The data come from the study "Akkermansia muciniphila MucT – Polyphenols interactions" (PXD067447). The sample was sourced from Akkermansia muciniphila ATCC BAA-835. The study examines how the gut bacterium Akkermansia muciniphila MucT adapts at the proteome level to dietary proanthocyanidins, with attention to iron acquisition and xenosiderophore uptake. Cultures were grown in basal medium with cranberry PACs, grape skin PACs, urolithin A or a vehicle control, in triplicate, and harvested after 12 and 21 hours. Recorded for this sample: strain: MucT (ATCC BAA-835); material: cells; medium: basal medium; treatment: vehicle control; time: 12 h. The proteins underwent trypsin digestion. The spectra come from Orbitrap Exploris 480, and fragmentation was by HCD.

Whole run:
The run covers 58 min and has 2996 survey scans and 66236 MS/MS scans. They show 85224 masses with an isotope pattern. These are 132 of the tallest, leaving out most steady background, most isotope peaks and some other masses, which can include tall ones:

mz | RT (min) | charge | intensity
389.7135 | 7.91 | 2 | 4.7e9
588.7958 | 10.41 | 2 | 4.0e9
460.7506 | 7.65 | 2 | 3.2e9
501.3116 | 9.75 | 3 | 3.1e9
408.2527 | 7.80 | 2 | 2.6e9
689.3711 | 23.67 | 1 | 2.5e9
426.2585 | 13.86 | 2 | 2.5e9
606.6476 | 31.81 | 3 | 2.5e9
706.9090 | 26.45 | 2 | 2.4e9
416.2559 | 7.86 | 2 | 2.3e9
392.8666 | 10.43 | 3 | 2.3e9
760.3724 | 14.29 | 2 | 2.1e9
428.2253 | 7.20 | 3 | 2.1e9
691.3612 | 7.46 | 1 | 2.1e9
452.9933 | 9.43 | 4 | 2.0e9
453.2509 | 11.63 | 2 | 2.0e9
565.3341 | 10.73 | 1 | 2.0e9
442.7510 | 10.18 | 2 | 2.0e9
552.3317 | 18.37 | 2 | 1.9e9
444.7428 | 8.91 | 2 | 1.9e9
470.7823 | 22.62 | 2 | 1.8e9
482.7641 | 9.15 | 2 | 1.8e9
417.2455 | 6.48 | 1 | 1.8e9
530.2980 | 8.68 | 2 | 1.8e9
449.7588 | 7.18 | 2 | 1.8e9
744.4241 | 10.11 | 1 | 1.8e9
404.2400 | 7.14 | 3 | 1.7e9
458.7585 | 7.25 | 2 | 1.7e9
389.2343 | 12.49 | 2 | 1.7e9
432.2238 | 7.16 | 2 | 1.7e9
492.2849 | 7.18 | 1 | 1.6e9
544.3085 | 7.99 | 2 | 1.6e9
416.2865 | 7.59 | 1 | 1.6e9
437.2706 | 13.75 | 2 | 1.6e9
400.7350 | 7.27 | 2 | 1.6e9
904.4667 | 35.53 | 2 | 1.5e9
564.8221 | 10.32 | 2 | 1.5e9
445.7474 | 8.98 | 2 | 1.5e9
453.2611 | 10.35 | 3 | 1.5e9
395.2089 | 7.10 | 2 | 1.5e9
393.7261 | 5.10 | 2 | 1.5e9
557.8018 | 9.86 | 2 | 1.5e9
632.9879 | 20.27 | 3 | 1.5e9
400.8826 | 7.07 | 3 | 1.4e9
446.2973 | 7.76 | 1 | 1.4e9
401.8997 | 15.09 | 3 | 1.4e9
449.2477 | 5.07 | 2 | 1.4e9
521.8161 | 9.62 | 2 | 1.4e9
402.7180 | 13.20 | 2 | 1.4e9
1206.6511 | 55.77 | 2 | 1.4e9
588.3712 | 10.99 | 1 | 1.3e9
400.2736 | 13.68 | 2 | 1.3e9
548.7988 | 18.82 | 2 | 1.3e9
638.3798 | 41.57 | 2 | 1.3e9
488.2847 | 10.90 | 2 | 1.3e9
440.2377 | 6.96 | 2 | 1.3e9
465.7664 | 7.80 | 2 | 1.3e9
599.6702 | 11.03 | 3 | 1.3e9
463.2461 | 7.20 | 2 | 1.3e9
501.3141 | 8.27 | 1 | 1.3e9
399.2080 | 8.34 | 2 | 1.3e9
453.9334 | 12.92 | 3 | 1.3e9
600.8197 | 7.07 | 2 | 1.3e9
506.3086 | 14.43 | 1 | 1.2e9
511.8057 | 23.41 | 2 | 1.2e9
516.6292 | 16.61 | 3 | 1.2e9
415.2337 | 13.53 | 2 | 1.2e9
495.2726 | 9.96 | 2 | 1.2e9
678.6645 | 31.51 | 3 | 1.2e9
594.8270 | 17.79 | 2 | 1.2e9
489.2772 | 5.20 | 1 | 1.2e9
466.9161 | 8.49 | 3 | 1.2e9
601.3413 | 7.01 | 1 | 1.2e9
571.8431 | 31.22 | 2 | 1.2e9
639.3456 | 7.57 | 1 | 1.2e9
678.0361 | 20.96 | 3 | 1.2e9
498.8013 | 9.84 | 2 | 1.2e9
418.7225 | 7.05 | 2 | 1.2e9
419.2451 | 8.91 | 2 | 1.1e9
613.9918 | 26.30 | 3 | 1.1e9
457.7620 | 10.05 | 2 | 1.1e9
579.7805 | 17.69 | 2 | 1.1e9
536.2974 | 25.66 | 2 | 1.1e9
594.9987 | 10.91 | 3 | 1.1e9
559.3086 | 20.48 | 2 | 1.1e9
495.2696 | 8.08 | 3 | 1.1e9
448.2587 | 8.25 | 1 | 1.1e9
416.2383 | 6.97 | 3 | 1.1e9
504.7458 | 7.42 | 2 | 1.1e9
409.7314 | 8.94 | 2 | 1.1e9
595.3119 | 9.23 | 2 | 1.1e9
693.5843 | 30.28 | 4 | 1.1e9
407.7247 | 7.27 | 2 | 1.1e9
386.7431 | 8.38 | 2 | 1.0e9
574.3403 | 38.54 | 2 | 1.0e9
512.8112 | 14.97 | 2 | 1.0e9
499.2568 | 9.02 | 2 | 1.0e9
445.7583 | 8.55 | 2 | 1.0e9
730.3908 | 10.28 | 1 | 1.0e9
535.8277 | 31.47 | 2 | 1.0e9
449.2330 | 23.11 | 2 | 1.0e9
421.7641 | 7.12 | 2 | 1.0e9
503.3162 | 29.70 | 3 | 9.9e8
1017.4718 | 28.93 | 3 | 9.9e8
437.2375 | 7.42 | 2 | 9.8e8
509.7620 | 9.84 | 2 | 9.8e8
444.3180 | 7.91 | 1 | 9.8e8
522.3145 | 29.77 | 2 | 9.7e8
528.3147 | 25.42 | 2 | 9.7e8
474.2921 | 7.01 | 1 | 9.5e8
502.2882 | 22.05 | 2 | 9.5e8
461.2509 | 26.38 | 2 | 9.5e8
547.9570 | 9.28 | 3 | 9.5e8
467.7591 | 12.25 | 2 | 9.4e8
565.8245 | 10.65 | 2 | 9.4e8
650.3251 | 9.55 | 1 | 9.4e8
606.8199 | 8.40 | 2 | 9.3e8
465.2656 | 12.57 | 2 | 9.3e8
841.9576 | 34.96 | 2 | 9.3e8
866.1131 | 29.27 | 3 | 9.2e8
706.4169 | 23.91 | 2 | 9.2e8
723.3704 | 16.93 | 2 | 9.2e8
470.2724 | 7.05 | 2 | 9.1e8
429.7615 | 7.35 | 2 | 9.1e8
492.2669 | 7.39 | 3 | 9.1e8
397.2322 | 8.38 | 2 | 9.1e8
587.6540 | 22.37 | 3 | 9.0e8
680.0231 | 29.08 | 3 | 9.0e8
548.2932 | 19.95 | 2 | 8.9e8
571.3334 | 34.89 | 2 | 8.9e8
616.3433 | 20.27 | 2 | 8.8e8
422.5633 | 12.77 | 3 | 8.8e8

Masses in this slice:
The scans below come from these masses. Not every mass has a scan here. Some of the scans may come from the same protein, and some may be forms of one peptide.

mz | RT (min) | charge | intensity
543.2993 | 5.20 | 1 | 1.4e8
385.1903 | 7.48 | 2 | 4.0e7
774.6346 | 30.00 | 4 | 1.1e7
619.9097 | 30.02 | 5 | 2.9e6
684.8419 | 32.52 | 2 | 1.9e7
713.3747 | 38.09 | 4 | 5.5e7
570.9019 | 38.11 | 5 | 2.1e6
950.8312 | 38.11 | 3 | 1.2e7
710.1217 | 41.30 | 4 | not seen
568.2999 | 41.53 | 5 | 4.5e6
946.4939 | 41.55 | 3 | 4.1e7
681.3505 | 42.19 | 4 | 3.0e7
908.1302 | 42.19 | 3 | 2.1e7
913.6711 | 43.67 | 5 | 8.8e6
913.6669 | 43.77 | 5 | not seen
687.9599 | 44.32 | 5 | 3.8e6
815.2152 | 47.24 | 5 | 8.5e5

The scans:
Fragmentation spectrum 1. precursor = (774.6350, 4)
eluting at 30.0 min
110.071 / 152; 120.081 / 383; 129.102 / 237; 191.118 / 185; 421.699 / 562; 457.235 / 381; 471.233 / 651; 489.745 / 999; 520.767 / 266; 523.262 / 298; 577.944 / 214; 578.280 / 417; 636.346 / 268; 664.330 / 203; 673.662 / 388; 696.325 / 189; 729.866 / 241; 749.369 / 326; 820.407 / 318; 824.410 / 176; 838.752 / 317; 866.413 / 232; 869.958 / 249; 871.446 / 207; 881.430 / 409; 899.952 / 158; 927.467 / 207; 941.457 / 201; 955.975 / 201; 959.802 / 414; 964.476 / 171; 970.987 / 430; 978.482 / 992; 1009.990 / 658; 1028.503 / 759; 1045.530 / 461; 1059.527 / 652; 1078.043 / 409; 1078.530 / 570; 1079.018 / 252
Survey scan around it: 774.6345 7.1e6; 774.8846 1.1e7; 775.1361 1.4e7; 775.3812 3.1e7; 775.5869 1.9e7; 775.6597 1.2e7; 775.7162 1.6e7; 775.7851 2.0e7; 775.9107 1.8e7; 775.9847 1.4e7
Fragment assignments: [(523.262, "y4"), (636.346, "y5 +L"), (824.410, "y7 +GM"), (881.430, "y8 +G"), (978.482, "y9 +P"), (489.745, "y9++"), (869.958, "y15++"), (927.467, "y16++ +D"), (970.987, "y17++ +S"), (1028.503, "y18++ +D"), (1078.043, "y19++ +V"), (959.802, "y25+++"), (421.699, "b7++"), (941.457, "b8 +V"), (471.233, "b8++"), (520.767, "b9++ +V"), (578.280, "b10++ +D"), (1009.990, "b17++"), (673.662, "b17+++"), (1059.527, "b18++ +V"), (749.369, "y6-H2O"), (696.325, "b6-NH3"), (191.118, "a2"), (110.071, "imm. H"), (120.081, "imm. F")]
Proposed sequence: FASHRNEVVDSDTLRYQVPGGMLSNFR
Confidence: high, 99%

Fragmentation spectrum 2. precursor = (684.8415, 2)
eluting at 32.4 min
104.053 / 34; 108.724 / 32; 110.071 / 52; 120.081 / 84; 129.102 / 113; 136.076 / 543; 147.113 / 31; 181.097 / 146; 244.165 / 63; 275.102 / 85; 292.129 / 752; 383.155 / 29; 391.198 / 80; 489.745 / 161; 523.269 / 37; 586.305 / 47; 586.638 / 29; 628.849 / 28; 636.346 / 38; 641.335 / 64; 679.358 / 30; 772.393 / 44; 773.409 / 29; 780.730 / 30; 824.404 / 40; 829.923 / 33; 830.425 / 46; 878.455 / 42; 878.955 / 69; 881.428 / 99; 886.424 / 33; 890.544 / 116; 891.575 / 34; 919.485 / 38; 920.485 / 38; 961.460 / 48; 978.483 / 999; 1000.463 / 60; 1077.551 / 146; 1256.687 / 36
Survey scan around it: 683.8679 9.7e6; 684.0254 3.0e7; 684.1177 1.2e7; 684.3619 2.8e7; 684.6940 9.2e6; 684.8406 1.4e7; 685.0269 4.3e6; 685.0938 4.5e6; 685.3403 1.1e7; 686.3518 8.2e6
Against scan 1, the neutral mass is about 1726.84 Da lighter. Recurring here: scan 1's y5, y7, y8, y9 and y9++.
Fragment assignments: [(636.346, "y5"), (824.404, "y7 +GM"), (881.428, "y8 +G"), (978.483, "y9 +P"), (489.745, "y9++"), (1077.551, "y10 +V"), (292.129, "b2 +YQ"), (391.198, "b3 +V"), (961.460, "y9-NH3"), (275.102, "b2-NH3"), (104.053, "imm. M"), (120.081, "imm. F"), (136.076, "imm. Y")]
Proposed sequence: YQVPGGMLSNFR
Confidence: high, 99%

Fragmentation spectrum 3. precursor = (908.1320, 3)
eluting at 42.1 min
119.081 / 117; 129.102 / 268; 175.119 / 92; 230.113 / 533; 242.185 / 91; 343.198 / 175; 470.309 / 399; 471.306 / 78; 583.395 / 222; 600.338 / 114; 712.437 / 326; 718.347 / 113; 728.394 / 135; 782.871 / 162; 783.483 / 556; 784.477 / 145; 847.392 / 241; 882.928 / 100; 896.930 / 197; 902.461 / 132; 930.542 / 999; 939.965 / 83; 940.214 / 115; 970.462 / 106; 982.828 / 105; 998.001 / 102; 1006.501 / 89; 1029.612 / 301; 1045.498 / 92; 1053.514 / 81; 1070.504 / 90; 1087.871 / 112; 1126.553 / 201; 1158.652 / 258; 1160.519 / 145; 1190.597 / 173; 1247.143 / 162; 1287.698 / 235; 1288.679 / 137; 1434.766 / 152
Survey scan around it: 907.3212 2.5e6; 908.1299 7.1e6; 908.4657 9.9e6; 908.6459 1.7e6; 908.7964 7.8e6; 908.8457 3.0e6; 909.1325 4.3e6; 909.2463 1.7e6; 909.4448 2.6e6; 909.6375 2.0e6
Fragment assignments: [(175.119, "y1 +R"), (470.309, "y4 +PVV"), (583.395, "y5 +I"), (712.437, "y6 +E"), (930.542, "y8 +FA"), (1029.612, "y9 +V"), (1158.652, "y10 +E"), (1287.698, "y11 +E"), (1434.766, "y12 +F"), (998.001, "y17++"), (1126.553, "y19++ +EQ"), (1190.597, "y20++ +K"), (1247.143, "y21++ +L"), (230.113, "b2 +TQ"), (343.198, "b3 +L"), (600.338, "b5 +KE"), (728.394, "b6 +Q"), (1045.498, "b9 +GME"), (1160.519, "b10 +D"), (718.347, "b12++ +KF"), (782.871, "b13++ +E"), (847.392, "b14++ +E"), (896.930, "b15++ +V"), (970.462, "b16++ +F"), (1070.504, "b18++ +AE"), (1053.514, "y18-NH3++"), (902.461, "precursor-NH3+++"), (242.185, "int LK")]
Proposed sequence: TQLKEQGMEDKFEEVFAEIPVVR
Confidence: high, 99%

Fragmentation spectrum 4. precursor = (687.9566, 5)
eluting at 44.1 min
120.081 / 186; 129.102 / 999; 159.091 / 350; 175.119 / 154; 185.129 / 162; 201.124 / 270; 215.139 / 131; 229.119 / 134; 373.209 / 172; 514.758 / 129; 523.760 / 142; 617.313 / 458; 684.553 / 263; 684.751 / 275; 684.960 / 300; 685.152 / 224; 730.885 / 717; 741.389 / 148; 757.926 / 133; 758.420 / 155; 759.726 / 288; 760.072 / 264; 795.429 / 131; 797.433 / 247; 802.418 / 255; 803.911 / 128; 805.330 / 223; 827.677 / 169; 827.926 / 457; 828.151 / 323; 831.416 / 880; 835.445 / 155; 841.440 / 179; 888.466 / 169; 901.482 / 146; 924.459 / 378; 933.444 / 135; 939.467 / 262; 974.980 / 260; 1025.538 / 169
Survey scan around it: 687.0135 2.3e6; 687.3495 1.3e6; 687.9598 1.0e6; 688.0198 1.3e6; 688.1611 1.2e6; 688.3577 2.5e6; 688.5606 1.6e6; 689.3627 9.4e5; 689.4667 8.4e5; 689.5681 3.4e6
Fragment assignments: [(175.119, "y1 +R"), (617.313, "y5"), (373.209, "y6++ +K"), (802.418, "y7 +G"), (730.885, "y13++"), (759.726, "y20+++"), (797.433, "y21+++ +I"), (805.330, "b7"), (933.444, "b8 +K"), (523.760, "b9++ +L"), (924.459, "b16++"), (514.758, "b9-H2O++"), (684.553, "precursor-NH3^5"), (120.081, "imm. F"), (684.751, "precursor-NH3^5 13C")]
Proposed sequence: KPDYDADKLIEVSEMLKPVYEGLGKFASHR
Confidence: fairly high, 90%

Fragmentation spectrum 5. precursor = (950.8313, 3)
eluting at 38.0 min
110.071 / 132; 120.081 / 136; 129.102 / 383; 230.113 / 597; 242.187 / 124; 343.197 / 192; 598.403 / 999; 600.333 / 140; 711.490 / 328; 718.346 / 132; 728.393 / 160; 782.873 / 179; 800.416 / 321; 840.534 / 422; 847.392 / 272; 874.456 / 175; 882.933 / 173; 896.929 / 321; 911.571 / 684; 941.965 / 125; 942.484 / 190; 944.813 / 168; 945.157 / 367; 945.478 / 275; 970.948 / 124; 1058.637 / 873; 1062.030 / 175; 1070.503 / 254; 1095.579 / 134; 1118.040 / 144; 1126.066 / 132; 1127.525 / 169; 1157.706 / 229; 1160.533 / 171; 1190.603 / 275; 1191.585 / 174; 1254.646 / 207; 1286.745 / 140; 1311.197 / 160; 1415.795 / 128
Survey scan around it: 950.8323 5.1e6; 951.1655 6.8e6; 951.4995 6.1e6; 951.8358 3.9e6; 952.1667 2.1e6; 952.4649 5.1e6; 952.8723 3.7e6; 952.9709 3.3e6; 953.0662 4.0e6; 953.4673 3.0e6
Compared with scan 3, the neutral mass is about 128.10 Da heavier. The peaks in common include that scan's b5, b6, b10, b12++, b13++, b14++, b15++ and b18++. Shifted by that mass: that scan's y4 to 598.403 (y5 here), y5 to 711.490 (y6 here), y6 to 840.534 (y7 here), y8 to 1058.637 (y9 here), y9 to 1157.706 (y10 here).
Fragment assignments: [(598.403, "y5"), (711.490, "y6 +I"), (840.534, "y7 +E"), (911.571, "y8 +A"), (1058.637, "y9 +F"), (1157.706, "y10 +V"), (1286.745, "y11 +E"), (1415.795, "y12 +E"), (1062.030, "y18++"), (1126.066, "y19++ +Q"), (1190.603, "y20++ +E"), (1254.646, "y21++ +K"), (1311.197, "y22++ +L"), (874.456, "y22+++"), (230.113, "b2 +TQ"), (343.197, "b3 +L"), (600.333, "b5 +KE"), (728.393, "b6 +Q"), (1160.533, "b10"), (718.346, "b12++ +KF"), (782.873, "b13++ +E"), (847.392, "b14++ +E"), (896.929, "b15++ +V"), (1070.503, "b18++ +FAE"), (129.102, "y1-H2O"), (1118.040, "b19-H2O++"), (944.813, "precursor-H2O+++"), (945.157, "precursor-NH3+++"), (242.187, "int LK"), (120.081, "imm. F")]
Proposed sequence: TQLKEQGMEDKFEEVFAEIPVVRK
Confidence: high, 99%

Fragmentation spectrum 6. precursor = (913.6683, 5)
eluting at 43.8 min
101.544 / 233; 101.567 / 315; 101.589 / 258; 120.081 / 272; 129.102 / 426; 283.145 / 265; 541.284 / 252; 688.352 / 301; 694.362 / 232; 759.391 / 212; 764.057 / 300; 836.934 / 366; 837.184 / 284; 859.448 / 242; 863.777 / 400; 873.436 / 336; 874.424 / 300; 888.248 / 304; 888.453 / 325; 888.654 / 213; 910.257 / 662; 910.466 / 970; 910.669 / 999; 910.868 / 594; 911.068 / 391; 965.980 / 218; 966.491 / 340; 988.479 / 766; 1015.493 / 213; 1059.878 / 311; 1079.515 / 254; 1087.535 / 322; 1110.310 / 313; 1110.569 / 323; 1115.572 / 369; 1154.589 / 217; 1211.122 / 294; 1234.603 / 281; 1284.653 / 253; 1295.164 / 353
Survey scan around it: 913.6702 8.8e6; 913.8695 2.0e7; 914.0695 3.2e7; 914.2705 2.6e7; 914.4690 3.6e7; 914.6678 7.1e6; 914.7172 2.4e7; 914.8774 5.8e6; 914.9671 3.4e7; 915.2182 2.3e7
Fragment assignments: [(873.436, "y15++"), (1115.572, "y20++"), (1295.164, "y23++ +PVY"), (863.777, "y23+++"), (1059.878, "y28+++"), (694.362, "b12++"), (910.257, "precursor-NH3^5"), (120.081, "imm. F"), (910.466, "precursor-NH3^5 13C"), (910.669, "precursor-NH3^5 13C2"), (910.868, "precursor-NH3^5 13C3")]
Proposed sequence: KPDYDADKLIEVSEMLKPVYEGLGKFASHRNEVVDSDTLR
Confidence: low, 60%
Another precursor seems to contribute: FYPGEKKNDPEFAKSLLGNATLFVNDAFGTAHR/4 at m/z 914.46, with y5 541.284, y6 688.352, y7 759.391, y8 874.424, b9 1079.515, y10 1087.535, y11 1234.603

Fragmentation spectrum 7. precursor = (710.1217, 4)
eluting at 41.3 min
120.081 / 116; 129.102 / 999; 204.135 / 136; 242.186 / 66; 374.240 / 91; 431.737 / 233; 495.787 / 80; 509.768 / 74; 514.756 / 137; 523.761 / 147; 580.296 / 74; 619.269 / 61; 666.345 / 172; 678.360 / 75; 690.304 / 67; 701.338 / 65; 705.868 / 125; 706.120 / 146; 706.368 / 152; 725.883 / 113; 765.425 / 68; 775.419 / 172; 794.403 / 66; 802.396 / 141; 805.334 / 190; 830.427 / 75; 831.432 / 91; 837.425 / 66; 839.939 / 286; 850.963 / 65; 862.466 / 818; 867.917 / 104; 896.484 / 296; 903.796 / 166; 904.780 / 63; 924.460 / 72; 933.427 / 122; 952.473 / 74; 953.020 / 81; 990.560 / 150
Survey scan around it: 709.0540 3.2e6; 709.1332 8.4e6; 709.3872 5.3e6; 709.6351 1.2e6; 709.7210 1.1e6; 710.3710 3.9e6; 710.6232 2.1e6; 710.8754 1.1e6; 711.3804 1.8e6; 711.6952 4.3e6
Compared with scan 4, the neutral mass is about 598.29 Da lighter. Recurring here: scan 4's b7, b8, b9++ and b16++. Moved by the same mass, divided by the ion's charge: scan 4's y7 to 204.135 (y2 here), y13++ to 431.737 (y8++ here).
Fragment assignments: [(204.135, "y2 +GK"), (374.240, "y4 +GL"), (666.345, "y6 +YE"), (862.466, "y8 +PV"), (431.737, "y8++"), (990.560, "y9 +K"), (495.787, "y9++"), (725.883, "y13++"), (775.419, "y14++ +V"), (839.939, "y15++ +E"), (896.484, "y16++ +I"), (953.020, "y17++ +L"), (903.796, "y24+++"), (619.269, "b5"), (690.304, "b6 +A"), (805.334, "b7 +D"), (933.427, "b8 +K"), (523.761, "b9++ +L"), (580.296, "b10++ +I"), (802.396, "b14++"), (867.917, "b15++ +M"), (924.460, "b16++ +L"), (129.102, "y1-H2O"), (831.432, "y15-NH3++"), (514.756, "b9-H2O++"), (705.868, "precursor-NH3++++"), (242.186, "int KL"), (706.120, "precursor-NH3++++ 13C"), (706.368, "precursor-NH3++++ 13C2")]
Proposed sequence: KPDYDADKLIEVSEMLKPVYEGLGK
Confidence: high, 99%

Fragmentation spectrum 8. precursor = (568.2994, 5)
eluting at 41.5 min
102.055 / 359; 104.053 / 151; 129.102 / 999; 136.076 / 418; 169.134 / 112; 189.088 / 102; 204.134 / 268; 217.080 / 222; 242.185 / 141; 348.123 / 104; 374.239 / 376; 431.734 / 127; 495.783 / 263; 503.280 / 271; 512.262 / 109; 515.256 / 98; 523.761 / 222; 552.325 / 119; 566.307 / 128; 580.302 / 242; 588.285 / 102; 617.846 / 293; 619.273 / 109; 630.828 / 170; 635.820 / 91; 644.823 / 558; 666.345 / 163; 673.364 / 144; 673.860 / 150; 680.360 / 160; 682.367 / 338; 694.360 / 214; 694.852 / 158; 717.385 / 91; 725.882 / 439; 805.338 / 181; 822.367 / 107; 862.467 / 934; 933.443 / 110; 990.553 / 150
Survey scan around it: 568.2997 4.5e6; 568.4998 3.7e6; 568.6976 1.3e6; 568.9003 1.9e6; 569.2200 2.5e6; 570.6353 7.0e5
The same neutral mass as scan 7, at another charge and at about the same time. Shared peaks include scan 7's y2, y4, y6, y8, y8++, y9, y9++ and y13++.
Fragment assignments: [(204.134, "y2 +GK"), (374.239, "y4 +GL"), (503.280, "y5 +E"), (666.345, "y6 +Y"), (862.467, "y8 +PV"), (431.734, "y8++"), (990.553, "y9 +K"), (495.783, "y9++"), (552.325, "y10++ +L"), (617.846, "y11++ +M"), (682.367, "y12++ +E"), (725.882, "y13++ +S"), (619.273, "b5"), (805.338, "b7 +AD"), (523.761, "b9++ +KL"), (580.302, "b10++ +I"), (644.823, "b11++ +E"), (694.360, "b12++ +V"), (129.102, "y1-H2O"), (673.364, "y12-H2O++"), (673.860, "y12-NH3++"), (635.820, "b11-H2O++"), (189.088, "int SE-CO"), (217.080, "int SE"), (242.185, "int KL"), (348.123, "int SEM"), (102.055, "imm. E"), (104.053, "imm. M"), (136.076, "imm. Y")]
Proposed sequence: KPDYDADKLIEVSEMLKPVYEGLGK
Confidence: high, 99%

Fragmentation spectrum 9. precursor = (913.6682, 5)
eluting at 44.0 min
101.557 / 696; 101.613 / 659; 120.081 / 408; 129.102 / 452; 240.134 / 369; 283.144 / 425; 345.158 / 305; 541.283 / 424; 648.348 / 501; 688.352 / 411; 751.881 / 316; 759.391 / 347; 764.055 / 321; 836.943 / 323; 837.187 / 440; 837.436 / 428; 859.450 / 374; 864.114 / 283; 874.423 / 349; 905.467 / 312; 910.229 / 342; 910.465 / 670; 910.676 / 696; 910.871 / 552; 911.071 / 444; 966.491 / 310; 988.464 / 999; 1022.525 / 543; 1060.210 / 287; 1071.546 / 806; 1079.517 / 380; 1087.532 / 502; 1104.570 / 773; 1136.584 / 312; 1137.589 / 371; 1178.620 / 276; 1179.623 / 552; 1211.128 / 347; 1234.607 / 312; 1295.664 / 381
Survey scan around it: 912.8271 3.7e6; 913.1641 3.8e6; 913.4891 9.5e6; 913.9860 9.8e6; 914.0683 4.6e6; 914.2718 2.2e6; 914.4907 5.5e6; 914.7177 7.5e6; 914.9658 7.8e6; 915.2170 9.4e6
Fragment assignments: no assignments
Proposed sequence: none found
Several fragments fit a peptide of similar m/z: FYPGEKKNDPEFAKSLLGNATLFVNDAFGTAHR/4 at m/z 914.46, with y5 541.283, y6 688.352, y7 759.391, y8 874.423, y9 988.464, b9 1079.517, y10 1087.532

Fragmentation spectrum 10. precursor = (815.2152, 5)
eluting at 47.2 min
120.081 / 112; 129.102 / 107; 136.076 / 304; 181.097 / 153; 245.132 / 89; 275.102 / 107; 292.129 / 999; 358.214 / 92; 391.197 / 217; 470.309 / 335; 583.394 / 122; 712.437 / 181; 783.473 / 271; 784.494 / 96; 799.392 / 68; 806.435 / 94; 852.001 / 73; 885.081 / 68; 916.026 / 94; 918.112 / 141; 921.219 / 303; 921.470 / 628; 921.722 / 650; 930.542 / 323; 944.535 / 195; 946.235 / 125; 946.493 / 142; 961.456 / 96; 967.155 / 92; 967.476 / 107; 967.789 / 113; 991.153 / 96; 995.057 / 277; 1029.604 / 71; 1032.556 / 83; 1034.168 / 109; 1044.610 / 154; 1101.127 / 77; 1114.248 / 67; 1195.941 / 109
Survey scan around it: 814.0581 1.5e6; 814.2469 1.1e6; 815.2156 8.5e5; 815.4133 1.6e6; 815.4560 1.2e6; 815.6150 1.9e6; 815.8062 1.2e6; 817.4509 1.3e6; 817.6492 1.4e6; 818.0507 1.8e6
Against scan 3, the neutral mass is about 1349.67 Da heavier. Shared peaks include scan 3's y4, y5, y6, y8 and y9.
Fragment assignments: [(470.309, "y4"), (583.394, "y5 +I"), (712.437, "y6 +E"), (783.473, "y7 +A"), (930.542, "y8 +F"), (1029.604, "y9 +V"), (292.129, "b2 +YQ"), (391.197, "b3 +V"), (275.102, "b2-NH3"), (245.132, "int ML"), (120.081, "imm. F"), (136.076, "imm. Y")]
Proposed sequence: YQVPGGMLSNFRTQLKEQGMEDKFEEVFAEIPVVR
Confidence: low, 60%

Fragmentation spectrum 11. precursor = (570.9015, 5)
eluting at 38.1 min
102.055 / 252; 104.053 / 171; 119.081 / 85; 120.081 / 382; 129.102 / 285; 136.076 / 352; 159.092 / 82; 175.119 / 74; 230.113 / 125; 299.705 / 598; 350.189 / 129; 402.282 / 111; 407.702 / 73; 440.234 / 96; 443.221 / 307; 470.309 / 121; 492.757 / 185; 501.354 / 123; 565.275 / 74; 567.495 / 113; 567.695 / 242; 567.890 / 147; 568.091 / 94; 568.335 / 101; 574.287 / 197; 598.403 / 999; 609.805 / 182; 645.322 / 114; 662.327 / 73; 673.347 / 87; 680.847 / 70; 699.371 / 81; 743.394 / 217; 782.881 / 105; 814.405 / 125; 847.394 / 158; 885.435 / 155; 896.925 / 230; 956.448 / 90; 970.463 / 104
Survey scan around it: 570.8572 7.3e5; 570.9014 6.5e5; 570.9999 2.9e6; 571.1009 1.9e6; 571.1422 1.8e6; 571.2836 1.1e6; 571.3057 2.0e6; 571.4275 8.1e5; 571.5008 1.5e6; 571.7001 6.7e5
Same neutral mass as scan 5, at another charge and at about the same time. The peaks in common include that scan's b2, b14++, b15++ and y5.
Fragment assignments: [(402.282, "y3 +VRK"), (501.354, "y4 +V"), (598.403, "y5 +P"), (299.705, "y5++"), (230.113, "b2 +TQ"), (847.394, "b14++"), (896.925, "b15++ +V"), (970.463, "b16++ +F"), (129.102, "y1-H2O"), (567.495, "precursor-NH3^5"), (102.055, "imm. E"), (104.053, "imm. M"), (120.081, "imm. F"), (567.695, "precursor-NH3^5 13C"), (567.890, "precursor-NH3^5 13C2"), (568.091, "precursor-NH3^5 13C3")]
Proposed sequence: TQLKEQGMEDKFEEVFAEIPVVRK
Confidence: fairly high, 90%

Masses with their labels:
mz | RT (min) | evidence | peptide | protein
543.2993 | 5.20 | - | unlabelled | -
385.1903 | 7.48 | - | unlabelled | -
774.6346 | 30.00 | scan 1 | FASHRNEVVDSDTLRYQVPGGMLSNFR | Methylmalonyl-CoA carboxytransferase (B2UP73)
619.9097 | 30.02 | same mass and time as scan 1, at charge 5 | FASHRNEVVDSDTLRYQVPGGMLSNFR | Methylmalonyl-CoA carboxytransferase (B2UP73)
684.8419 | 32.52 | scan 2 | YQVPGGMLSNFR | Methylmalonyl-CoA carboxytransferase (B2UP73)
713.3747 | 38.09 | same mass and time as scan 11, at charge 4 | TQLKEQGMEDKFEEVFAEIPVVRK | Methylmalonyl-CoA carboxytransferase (B2UP73)
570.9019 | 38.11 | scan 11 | TQLKEQGMEDKFEEVFAEIPVVRK | Methylmalonyl-CoA carboxytransferase (B2UP73)
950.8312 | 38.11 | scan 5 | TQLKEQGMEDKFEEVFAEIPVVRK | Methylmalonyl-CoA carboxytransferase (B2UP73)
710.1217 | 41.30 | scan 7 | KPDYDADKLIEVSEMLKPVYEGLGK | Methylmalonyl-CoA carboxytransferase (B2UP73)
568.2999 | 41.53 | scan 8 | KPDYDADKLIEVSEMLKPVYEGLGK | Methylmalonyl-CoA carboxytransferase (B2UP73)
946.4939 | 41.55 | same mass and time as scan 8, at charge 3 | KPDYDADKLIEVSEMLKPVYEGLGK | Methylmalonyl-CoA carboxytransferase (B2UP73)
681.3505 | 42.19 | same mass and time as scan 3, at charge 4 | TQLKEQGMEDKFEEVFAEIPVVR | Methylmalonyl-CoA carboxytransferase (B2UP73)
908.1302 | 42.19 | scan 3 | TQLKEQGMEDKFEEVFAEIPVVR | Methylmalonyl-CoA carboxytransferase (B2UP73)
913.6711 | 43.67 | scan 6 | KPDYDADKLIEVSEMLKPVYEGLGKFASHRNEVVDSDTLR (uncertain) | Methylmalonyl-CoA carboxytransferase (B2UP73), if the peptide is right
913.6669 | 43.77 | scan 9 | unlabelled | -
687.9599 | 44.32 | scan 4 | KPDYDADKLIEVSEMLKPVYEGLGKFASHR | Methylmalonyl-CoA carboxytransferase (B2UP73)
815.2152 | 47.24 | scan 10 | YQVPGGMLSNFRTQLKEQGMEDKFEEVFAEIPVVR (uncertain) | Methylmalonyl-CoA carboxytransferase (B2UP73), if the peptide is right

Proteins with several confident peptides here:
- Scans 1, 2, 3, 4, 5, 7, 8 and 11: 6 peptides of Methylmalonyl-CoA carboxytransferase (Amuc_2034, B2UP73). These scans cover residues 255-330 of its 507 residues. Scans 6 and 10 may belong here too.